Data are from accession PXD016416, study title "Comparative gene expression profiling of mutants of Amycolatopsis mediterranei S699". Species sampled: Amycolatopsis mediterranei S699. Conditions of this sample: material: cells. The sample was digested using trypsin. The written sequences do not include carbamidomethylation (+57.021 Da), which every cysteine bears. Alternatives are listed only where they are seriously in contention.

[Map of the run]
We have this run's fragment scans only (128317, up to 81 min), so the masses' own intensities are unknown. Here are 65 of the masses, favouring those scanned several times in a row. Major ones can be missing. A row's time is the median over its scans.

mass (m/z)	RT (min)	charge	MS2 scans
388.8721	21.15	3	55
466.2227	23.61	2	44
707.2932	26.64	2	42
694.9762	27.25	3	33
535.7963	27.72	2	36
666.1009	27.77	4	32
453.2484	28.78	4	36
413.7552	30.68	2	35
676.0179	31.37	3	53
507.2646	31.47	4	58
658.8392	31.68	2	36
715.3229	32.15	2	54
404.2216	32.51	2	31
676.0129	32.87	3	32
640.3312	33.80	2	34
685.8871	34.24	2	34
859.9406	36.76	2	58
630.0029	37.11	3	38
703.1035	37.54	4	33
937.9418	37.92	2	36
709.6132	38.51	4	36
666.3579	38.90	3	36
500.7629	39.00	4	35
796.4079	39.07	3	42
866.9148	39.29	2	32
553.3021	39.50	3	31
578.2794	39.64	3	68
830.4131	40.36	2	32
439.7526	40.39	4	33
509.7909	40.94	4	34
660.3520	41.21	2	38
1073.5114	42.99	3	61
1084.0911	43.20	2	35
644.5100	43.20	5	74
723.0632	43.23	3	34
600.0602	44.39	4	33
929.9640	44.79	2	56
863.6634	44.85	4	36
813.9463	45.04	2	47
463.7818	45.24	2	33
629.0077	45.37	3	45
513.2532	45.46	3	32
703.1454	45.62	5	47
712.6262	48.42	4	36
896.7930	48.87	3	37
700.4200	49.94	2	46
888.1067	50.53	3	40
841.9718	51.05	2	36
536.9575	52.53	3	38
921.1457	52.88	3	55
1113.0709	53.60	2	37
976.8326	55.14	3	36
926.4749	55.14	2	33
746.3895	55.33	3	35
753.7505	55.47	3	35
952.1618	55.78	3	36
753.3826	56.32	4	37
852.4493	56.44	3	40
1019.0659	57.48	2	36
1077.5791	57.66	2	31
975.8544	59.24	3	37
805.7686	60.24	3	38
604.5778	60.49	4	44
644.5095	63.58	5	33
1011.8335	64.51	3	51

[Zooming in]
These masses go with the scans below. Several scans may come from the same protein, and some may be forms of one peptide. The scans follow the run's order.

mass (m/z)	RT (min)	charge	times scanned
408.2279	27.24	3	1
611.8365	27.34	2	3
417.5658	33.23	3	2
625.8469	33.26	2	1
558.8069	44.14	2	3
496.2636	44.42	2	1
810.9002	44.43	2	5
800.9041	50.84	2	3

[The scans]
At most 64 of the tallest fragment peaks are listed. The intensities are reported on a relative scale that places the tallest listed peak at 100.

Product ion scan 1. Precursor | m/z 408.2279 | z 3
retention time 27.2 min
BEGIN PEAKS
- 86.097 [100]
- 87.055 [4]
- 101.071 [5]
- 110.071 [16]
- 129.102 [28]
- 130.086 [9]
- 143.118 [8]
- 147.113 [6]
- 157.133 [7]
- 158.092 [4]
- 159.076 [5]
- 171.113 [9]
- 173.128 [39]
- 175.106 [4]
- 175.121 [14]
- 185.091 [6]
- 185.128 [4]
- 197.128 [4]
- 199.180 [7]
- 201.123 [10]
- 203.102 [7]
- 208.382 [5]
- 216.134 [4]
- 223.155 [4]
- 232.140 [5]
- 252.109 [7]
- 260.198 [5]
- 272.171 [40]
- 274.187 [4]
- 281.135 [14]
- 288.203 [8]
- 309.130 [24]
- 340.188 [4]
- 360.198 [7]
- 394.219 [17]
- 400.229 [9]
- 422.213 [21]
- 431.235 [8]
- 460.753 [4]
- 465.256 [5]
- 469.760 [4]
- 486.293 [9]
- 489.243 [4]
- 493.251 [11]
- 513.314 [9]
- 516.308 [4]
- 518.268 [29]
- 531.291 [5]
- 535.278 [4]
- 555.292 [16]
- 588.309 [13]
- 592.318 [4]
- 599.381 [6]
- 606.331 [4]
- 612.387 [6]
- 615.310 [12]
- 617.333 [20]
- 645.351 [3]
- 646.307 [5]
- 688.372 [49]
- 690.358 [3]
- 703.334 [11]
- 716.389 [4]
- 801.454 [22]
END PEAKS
Assignment: LGGGHIAVSAQGR
Confidence in the match: high
Alternative assignments: none
Protein: ESX secretion-associated protein EspG (RAM_26685, A0A9R0UAG2)
Matched peaks:
175.121 → y1
232.140 → y2
360.198 → y3
431.235 → y4
518.268 → y5
617.333 → y6
688.372 → y7
801.454 → y8
469.760 → y9^2+
555.292 → y12^2+
171.113 → b2
422.213 → b5
606.331 → b7
158.092 → y1-NH3
460.753 → y9-H2O^2+
143.118 → a2
394.219 → a5
157.133 → internal IA-CO
159.076 → internal SA
185.128 → internal IA
252.109 → internal GGH
309.130 → internal GGGH
86.097 → Imm-L/I
101.071 → Imm-Q
110.071 → Imm-H

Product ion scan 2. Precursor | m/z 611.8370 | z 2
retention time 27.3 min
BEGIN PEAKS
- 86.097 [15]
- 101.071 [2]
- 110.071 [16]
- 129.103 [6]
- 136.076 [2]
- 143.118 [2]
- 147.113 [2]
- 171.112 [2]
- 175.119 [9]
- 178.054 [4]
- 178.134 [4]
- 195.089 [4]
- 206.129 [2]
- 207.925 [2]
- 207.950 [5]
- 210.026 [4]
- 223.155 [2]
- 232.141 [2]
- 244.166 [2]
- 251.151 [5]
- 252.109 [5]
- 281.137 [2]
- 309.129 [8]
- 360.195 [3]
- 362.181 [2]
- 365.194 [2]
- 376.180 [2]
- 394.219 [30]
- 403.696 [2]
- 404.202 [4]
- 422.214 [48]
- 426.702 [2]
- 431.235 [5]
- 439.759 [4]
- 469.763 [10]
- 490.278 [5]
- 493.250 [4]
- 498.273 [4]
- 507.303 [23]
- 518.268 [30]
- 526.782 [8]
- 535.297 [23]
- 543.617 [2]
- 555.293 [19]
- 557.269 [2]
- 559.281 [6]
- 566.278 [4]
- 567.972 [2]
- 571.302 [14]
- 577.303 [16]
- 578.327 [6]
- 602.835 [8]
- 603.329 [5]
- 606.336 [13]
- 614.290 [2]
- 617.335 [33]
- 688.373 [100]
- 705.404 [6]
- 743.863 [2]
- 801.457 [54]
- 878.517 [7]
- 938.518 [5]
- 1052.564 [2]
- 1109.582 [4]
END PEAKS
Same neutral mass as scan 1, in a different charge state and at about the same time. Recurring here: scan 1's y3, y4, y5, y6, y7, y8, y9^2+ and y12^2+.
Assignment: LGGGHIAVSAQGR
Confidence in the match: high
Alternative assignments: none
Protein: ESX secretion-associated protein EspG (RAM_26685, A0A9R0UAG2)
Matched peaks:
175.119 → y1
232.141 → y2
360.195 → y3
431.235 → y4
518.268 → y5
617.335 → y6
688.373 → y7
801.457 → y8
938.518 → y9
469.763 → y9^2+
498.273 → y10^2+
1052.564 → y11
526.782 → y11^2+
1109.582 → y12
555.293 → y12^2+
171.112 → b2
422.214 → b5
535.297 → b6
606.336 → b7
705.404 → b8
404.202 → b5-H2O
143.118 → a2
394.219 → a5
507.303 → a6
602.835 → parent-H2O^2+
195.089 → internal GH
223.155 → internal HI-CO
251.151 → internal HI
252.109 → internal GGH
309.129 → internal GGGH
365.194 → internal GGHI
86.097 → Imm-L/I
101.071 → Imm-Q
110.071 → Imm-H

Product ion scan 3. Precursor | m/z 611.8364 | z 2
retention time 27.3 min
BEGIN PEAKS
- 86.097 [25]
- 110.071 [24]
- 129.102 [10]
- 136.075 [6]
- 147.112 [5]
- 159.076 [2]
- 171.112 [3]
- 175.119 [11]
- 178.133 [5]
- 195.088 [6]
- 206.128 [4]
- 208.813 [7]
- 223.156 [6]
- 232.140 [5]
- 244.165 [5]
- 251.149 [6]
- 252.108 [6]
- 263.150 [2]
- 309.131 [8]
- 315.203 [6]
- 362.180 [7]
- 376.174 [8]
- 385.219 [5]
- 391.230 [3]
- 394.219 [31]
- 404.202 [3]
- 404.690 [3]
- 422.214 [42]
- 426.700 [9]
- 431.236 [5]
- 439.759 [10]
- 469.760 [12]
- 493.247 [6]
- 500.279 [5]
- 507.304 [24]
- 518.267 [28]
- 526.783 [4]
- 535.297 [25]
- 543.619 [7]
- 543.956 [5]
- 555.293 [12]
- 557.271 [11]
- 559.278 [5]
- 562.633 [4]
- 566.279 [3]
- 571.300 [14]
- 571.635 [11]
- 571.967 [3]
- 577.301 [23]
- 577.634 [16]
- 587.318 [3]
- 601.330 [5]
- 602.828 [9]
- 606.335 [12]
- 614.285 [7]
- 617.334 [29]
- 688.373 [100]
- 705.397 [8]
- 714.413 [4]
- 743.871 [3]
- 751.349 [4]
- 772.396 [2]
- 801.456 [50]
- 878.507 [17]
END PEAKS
Same precursor as scan 2 and at about the same time. The peaks in common include that scan's y4, y5, y6, y7, y8, y9^2+, y11^2+ and y12^2+.
Assignment: LGGGHIAVSAQGR
Confidence in the match: high
Alternative assignments: none
Protein: ESX secretion-associated protein EspG (RAM_26685, A0A9R0UAG2)
Matched peaks:
175.119 → y1
232.140 → y2
431.236 → y4
518.267 → y5
617.334 → y6
688.373 → y7
801.456 → y8
469.760 → y9^2+
526.783 → y11^2+
555.293 → y12^2+
171.112 → b2
422.214 → b5
535.297 → b6
606.335 → b7
705.397 → b8
404.202 → b5-H2O
394.219 → a5
507.304 → a6
602.828 → parent-H2O^2+
159.076 → internal SA
195.088 → internal GH
223.156 → internal HI-CO
251.149 → internal HI
252.108 → internal GGH
309.131 → internal GGGH
86.097 → Imm-L/I
110.071 → Imm-H

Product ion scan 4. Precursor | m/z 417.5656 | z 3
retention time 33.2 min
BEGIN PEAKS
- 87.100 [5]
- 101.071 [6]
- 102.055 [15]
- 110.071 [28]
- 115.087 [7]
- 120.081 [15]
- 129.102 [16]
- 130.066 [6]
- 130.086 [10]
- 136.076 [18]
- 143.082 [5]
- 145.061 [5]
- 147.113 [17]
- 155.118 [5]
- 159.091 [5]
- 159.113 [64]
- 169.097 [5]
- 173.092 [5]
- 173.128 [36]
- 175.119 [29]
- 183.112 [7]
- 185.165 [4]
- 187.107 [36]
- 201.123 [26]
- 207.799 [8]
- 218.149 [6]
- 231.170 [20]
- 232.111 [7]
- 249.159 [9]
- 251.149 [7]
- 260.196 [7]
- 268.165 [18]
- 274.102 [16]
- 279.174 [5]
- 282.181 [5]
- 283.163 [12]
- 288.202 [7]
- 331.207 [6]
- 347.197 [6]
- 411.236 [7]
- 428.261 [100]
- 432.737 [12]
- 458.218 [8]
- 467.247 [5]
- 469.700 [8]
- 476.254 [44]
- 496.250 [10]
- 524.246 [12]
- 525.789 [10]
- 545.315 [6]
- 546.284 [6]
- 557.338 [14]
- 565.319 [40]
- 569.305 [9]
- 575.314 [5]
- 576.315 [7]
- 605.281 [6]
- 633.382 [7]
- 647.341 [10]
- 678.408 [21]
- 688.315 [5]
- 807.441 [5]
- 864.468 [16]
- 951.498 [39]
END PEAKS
Assignment: LSVSGELHPGVR
Confidence in the match: high
Alternative assignments: none
Protein: ESX secretion-associated protein EspG (RAM_26685, A0A9R0UAG2)
Matched peaks:
175.119 → y1
331.207 → y3
428.261 → y4
565.319 → y5
283.163 → y5^2+
678.408 → y6
807.441 → y7
864.468 → y8
432.737 → y8^2+
951.498 → y9
476.254 → y9^2+
525.789 → y10^2+
569.305 → y11^2+
201.123 → b2
411.236 → y4-NH3
467.247 → y9-H2O^2+
183.112 → b2-H2O
282.181 → b3-H2O
173.128 → a2
145.061 → internal SG
159.113 → internal SV-CO
169.097 → internal SV-H2O
187.107 → internal SV
251.149 → internal LH
274.102 → internal SGE
102.055 → Imm-E
110.071 → Imm-H

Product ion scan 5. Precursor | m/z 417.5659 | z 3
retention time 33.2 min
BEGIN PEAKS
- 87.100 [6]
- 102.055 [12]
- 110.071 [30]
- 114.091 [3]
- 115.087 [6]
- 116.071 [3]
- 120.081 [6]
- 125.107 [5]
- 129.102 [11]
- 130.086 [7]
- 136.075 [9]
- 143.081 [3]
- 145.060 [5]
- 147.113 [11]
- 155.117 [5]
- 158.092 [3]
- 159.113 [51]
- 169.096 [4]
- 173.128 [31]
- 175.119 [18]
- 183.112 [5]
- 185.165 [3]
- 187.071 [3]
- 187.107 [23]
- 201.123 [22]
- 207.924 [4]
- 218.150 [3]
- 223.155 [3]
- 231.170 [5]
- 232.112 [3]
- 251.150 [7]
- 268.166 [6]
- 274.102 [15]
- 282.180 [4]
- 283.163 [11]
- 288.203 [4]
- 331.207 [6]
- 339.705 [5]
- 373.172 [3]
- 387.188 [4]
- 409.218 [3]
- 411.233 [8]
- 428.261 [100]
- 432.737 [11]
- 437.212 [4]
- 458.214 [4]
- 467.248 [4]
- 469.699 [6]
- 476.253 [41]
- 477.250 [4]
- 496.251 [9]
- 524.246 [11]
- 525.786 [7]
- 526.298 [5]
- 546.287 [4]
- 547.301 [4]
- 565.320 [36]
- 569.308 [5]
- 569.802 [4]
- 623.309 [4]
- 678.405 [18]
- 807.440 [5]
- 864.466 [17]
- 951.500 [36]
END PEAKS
Same precursor as scan 4 and at about the same time. The peaks in common include that scan's y6, y7, y8, y8^2+, y9, y9^2+, y10^2+ and y11^2+.
Assignment: LSVSGELHPGVR
Confidence in the match: high
Alternative assignments: none
Protein: ESX secretion-associated protein EspG (RAM_26685, A0A9R0UAG2)
Matched peaks:
175.119 → y1
331.207 → y3
428.261 → y4
565.320 → y5
283.163 → y5^2+
678.405 → y6
339.705 → y6^2+
807.440 → y7
864.466 → y8
432.737 → y8^2+
951.500 → y9
476.253 → y9^2+
525.786 → y10^2+
569.308 → y11^2+
201.123 → b2
158.092 → y1-NH3
411.233 → y4-NH3
467.248 → y9-H2O^2+
183.112 → b2-H2O
282.180 → b3-H2O
173.128 → a2
145.060 → internal SG
159.113 → internal SV-CO
169.096 → internal SV-H2O
187.071 → internal GE
187.107 → internal SV
223.155 → internal LH-CO
251.150 → internal LH
274.102 → internal SGE
373.172 → internal VSGE
387.188 → internal SGEL
437.212 → internal GELH
102.055 → Imm-E
110.071 → Imm-H

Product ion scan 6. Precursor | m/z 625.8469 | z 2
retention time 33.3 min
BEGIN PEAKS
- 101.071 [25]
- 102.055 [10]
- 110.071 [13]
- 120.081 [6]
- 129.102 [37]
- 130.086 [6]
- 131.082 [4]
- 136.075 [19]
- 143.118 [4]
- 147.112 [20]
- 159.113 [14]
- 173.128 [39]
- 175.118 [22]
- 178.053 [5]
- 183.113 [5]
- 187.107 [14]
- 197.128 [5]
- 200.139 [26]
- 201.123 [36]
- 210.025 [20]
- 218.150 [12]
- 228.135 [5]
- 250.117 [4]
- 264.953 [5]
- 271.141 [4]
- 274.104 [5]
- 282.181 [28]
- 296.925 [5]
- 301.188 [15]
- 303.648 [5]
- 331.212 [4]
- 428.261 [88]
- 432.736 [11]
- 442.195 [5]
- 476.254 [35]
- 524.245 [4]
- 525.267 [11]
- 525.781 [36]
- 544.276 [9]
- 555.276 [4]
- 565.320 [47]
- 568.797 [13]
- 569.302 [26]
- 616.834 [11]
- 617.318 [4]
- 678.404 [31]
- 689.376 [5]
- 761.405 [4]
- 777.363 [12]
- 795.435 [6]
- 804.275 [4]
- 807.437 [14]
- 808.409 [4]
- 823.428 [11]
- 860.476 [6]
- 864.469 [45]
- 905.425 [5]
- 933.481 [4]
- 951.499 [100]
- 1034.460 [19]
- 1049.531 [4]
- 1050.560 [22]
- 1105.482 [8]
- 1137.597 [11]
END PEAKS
Same neutral mass as scan 5, at another charge and at about the same time. The peaks in common include that scan's y6, y7, y8, y8^2+, y9, y9^2+, y10^2+ and y11^2+.
Assignment: LSVSGELHPGVR
Confidence in the match: high
Alternative assignments: none
Protein: ESX secretion-associated protein EspG (RAM_26685, A0A9R0UAG2)
Matched peaks:
175.118 → y1
331.212 → y3
428.261 → y4
565.320 → y5
678.404 → y6
807.437 → y7
864.469 → y8
432.736 → y8^2+
951.499 → y9
476.254 → y9^2+
1050.560 → y10
525.781 → y10^2+
1137.597 → y11
569.302 → y11^2+
201.123 → b2
823.428 → b8
933.481 → y9-H2O
183.113 → b2-H2O
282.181 → b3-H2O
555.276 → b6-H2O
173.128 → a2
795.435 → a8
616.834 → parent-H2O^2+
159.113 → internal SV-CO
187.107 → internal SV
274.104 → internal SGE
102.055 → Imm-E
110.071 → Imm-H

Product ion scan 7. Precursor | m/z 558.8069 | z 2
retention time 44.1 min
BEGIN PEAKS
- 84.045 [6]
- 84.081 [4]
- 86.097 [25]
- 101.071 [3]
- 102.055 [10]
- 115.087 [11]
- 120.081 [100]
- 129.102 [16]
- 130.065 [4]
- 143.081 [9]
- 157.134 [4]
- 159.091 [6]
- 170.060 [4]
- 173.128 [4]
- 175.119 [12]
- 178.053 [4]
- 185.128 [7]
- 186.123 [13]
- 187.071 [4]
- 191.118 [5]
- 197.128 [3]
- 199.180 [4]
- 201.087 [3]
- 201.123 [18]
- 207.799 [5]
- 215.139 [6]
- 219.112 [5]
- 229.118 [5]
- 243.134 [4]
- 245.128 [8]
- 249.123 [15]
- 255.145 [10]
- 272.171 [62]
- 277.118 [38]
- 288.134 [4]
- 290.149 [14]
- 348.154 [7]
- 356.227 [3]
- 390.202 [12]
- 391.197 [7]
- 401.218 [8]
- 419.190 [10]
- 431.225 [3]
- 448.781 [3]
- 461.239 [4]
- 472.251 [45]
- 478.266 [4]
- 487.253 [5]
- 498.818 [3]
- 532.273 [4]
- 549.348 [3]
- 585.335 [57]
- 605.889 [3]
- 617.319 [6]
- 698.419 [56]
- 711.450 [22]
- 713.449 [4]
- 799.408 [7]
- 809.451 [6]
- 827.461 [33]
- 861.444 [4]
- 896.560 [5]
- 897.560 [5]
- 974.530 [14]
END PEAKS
Assignment: AAFELLAEPR
Confidence in the match: high
Alternative assignments: none
Protein: ESX secretion-associated protein EspG (RAM_26685, A0A9R0UAG2)
Matched peaks:
175.119 → y1
272.171 → y2
401.218 → y3
472.251 → y4
585.335 → y5
698.419 → y6
827.461 → y7
974.530 → y8
143.081 → b2
290.149 → b3
419.190 → b4
532.273 → b5
255.145 → y2-NH3
809.451 → y7-H2O
115.087 → a2
391.197 → a4
157.134 → internal LA-CO
185.128 → internal LA
191.118 → internal AF-CO
201.087 → internal AE
215.139 → internal EL-CO
219.112 → internal AF
243.134 → internal EL
249.123 → internal FE-CO
277.118 → internal FE
348.154 → internal AFE
390.202 → internal FEL
461.239 → internal AFEL
84.045 → Imm-E-H2O
86.097 → Imm-L/I
102.055 → Imm-E
120.081 → Imm-F

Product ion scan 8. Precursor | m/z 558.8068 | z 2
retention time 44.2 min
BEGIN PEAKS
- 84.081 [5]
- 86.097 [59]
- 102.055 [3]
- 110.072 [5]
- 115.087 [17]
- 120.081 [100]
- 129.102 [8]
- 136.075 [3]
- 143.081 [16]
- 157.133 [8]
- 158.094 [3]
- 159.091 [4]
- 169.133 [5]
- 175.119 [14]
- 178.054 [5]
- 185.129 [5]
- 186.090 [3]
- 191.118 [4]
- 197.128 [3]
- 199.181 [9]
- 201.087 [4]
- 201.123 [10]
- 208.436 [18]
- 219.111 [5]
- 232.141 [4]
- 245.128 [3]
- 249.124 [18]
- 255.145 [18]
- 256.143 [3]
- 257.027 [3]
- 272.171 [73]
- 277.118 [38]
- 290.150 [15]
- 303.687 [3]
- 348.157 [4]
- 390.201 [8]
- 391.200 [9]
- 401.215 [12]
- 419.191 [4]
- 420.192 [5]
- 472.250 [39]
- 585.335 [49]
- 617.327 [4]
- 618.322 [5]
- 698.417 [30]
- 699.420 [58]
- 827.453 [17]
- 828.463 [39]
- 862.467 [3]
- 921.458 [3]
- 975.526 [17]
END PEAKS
Same precursor as scan 7 and at about the same time. The peaks in common include that scan's b4, y1, y2, y3, y4, y5, y6 and y7.
Assignment: AAFELLAEPR
Confidence in the match: high
Alternative assignments: none
Protein: ESX secretion-associated protein EspG (RAM_26685, A0A9R0UAG2)
Matched peaks:
175.119 → y1
272.171 → y2
401.215 → y3
472.250 → y4
585.335 → y5
698.417 → y6
827.453 → y7
143.081 → b2
290.150 → b3
419.191 → b4
158.094 → y1-NH3
255.145 → y2-NH3
115.087 → a2
391.200 → a4
157.133 → internal LA-CO
185.129 → internal LA
191.118 → internal AF-CO
201.087 → internal AE
219.111 → internal AF
249.124 → internal FE-CO
277.118 → internal FE
348.157 → internal AFE
390.201 → internal FEL
86.097 → Imm-L/I
102.055 → Imm-E
120.081 → Imm-F

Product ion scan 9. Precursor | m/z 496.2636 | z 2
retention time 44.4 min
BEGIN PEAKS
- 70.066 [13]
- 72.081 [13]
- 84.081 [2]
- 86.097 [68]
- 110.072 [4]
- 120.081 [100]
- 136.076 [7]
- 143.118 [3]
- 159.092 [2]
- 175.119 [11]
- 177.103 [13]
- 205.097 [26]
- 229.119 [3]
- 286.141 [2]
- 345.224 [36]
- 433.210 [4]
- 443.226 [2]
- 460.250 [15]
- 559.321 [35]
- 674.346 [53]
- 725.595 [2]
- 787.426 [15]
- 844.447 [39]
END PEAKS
Assignment: FGLDVDGLR
Confidence in the match: high
Alternative assignments: none
Protein: Aminotransferase (RAM_02155, A0A9R0U5W2)
Matched peaks:
175.119 → y1
345.224 → y3
460.250 → y4
559.321 → y5
674.346 → y6
787.426 → y7
844.447 → y8
205.097 → b2
433.210 → b4
443.226 → y4-NH3
177.103 → a2
229.119 → internal LD
286.141 → internal GLD
72.081 → Imm-V
86.097 → Imm-L/I
120.081 → Imm-F

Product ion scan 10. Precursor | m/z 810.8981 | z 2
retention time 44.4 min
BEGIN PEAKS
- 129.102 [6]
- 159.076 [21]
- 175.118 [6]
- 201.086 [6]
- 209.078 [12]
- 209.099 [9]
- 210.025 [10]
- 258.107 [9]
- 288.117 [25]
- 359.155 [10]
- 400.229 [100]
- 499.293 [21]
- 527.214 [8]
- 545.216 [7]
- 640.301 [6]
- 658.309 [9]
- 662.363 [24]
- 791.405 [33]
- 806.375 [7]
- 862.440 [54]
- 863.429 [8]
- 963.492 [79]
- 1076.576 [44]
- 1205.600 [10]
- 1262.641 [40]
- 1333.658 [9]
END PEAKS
Assignment: TGEAGELTAEYVPAGR
Confidence in the match: high
Alternative assignments: none
Protein: ESX secretion-associated protein EspG (RAM_26685, A0A9R0UAG2)
Matched peaks:
175.118 → y1
400.229 → y4
499.293 → y5
662.363 → y6
791.405 → y7
862.440 → y8
963.492 → y9
1076.576 → y10
1205.600 → y11
1262.641 → y12
1333.658 → y13
159.076 → b2
288.117 → b3
359.155 → b4
545.216 → b6
658.309 → b7
527.214 → b6-H2O
640.301 → b7-H2O
201.086 → internal EA
258.107 → internal GEA

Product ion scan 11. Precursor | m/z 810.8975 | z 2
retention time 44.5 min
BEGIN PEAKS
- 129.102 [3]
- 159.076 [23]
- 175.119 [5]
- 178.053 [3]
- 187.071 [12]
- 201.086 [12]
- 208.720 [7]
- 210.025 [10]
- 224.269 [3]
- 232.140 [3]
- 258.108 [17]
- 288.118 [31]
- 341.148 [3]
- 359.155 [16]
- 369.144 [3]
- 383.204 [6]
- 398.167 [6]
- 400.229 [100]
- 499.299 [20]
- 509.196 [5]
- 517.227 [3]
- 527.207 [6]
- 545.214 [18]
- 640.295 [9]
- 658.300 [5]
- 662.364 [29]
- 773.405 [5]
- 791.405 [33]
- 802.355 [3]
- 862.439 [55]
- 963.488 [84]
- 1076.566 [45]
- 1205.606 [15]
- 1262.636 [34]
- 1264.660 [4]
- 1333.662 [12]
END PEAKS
Same precursor as scan 10 and at about the same time. Shared peaks include that scan's y6, y7, y8, y9, y10, y11, y12 and y13.
Assignment: TGEAGELTAEYVPAGR
Confidence in the match: high
Alternative assignments: none
Protein: ESX secretion-associated protein EspG (RAM_26685, A0A9R0UAG2)
Matched peaks:
175.119 → y1
232.140 → y2
400.229 → y4
499.299 → y5
662.364 → y6
791.405 → y7
862.439 → y8
963.488 → y9
1076.566 → y10
1205.606 → y11
1262.636 → y12
1333.662 → y13
159.076 → b2
288.118 → b3
359.155 → b4
545.214 → b6
658.300 → b7
383.204 → y4-NH3
341.148 → b4-H2O
398.167 → b5-H2O
527.207 → b6-H2O
640.295 → b7-H2O
517.227 → a6
187.071 → internal GE
201.086 → internal EA
258.108 → internal GEA

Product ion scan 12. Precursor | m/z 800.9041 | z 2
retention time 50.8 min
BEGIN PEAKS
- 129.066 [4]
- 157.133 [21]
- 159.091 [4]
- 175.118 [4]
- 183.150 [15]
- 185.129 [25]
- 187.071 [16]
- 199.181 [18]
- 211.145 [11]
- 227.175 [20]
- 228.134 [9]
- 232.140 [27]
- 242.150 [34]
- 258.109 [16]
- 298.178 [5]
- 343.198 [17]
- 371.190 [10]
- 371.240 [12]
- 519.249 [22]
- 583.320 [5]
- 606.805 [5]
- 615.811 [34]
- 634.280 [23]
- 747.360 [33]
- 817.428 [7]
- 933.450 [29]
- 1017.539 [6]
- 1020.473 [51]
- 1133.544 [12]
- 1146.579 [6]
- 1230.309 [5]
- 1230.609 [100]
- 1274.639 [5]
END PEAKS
Assignment: LAGEPLSWLDTADGR
Confidence in the match: high
Alternative assignments: none
Protein: ESX secretion-associated protein EspG (RAM_26685, A0A9R0UAG2)
Matched peaks:
175.118 → y1
232.140 → y2
519.249 → y5
634.280 → y6
747.360 → y7
933.450 → y8
1020.473 → y9
1133.544 → y10
1230.609 → y11
615.811 → y11^2+
185.129 → b2
242.150 → b3
371.190 → b4
606.805 → y11-H2O^2+
157.133 → a2
343.198 → a4
129.066 → internal AG
183.150 → internal PL-CO
187.071 → internal GE
211.145 → internal PL
258.109 → internal AGE
298.178 → internal PLS
159.091 → Imm-W

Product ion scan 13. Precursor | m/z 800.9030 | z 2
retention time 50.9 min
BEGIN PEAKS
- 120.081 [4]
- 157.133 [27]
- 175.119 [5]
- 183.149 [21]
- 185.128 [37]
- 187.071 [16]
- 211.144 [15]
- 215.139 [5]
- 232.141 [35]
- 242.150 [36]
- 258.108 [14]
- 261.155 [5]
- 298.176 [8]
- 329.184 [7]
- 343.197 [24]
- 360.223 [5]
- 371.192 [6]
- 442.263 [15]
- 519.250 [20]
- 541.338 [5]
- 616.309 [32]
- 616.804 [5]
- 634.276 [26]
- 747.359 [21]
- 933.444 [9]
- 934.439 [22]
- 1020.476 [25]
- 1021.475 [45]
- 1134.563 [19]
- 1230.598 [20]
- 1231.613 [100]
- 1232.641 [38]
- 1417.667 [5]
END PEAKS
Same precursor as scan 12 and at about the same time. Shared peaks include scan 12's y1, y2, y5, y6, y7, y8, y9 and y11.
Assignment: LAGEPLSWLDTADGR
Confidence in the match: high
Alternative assignments: none
Protein: ESX secretion-associated protein EspG (RAM_26685, A0A9R0UAG2)
Matched peaks:
175.119 → y1
232.141 → y2
519.250 → y5
634.276 → y6
747.359 → y7
933.444 → y8
1020.476 → y9
1230.598 → y11
185.128 → b2
242.150 → b3
371.192 → b4
157.133 → a2
343.197 → a4
258.108 → internal AGE
298.176 → internal PLS

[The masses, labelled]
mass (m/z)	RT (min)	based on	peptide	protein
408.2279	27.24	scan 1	LGGGHIAVSAQGR	ESX secretion-associated protein EspG (A0A9R0UAG2)
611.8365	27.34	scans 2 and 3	LGGGHIAVSAQGR	ESX secretion-associated protein EspG (A0A9R0UAG2)
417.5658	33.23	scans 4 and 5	LSVSGELHPGVR	ESX secretion-associated protein EspG (A0A9R0UAG2)
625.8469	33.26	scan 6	LSVSGELHPGVR	ESX secretion-associated protein EspG (A0A9R0UAG2)
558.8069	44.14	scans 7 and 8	AAFELLAEPR	ESX secretion-associated protein EspG (A0A9R0UAG2)
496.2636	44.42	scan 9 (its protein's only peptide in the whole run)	FGLDVDGLR	Aminotransferase (A0A9R0U5W2) (rests on one peptide)
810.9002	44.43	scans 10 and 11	TGEAGELTAEYVPAGR	ESX secretion-associated protein EspG (A0A9R0UAG2)
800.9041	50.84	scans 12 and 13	LAGEPLSWLDTADGR	ESX secretion-associated protein EspG (A0A9R0UAG2)

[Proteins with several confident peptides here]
- Scans 1, 2, 3, 4, 5, 6, 7, 8, 10, 11, 12 and 13: 5 peptides of ESX secretion-associated protein EspG (RAM_26685, A0A9R0UAG2). These scans cover residues 58-79, 212-224, 229-243 and 250-265 of its 280 residues.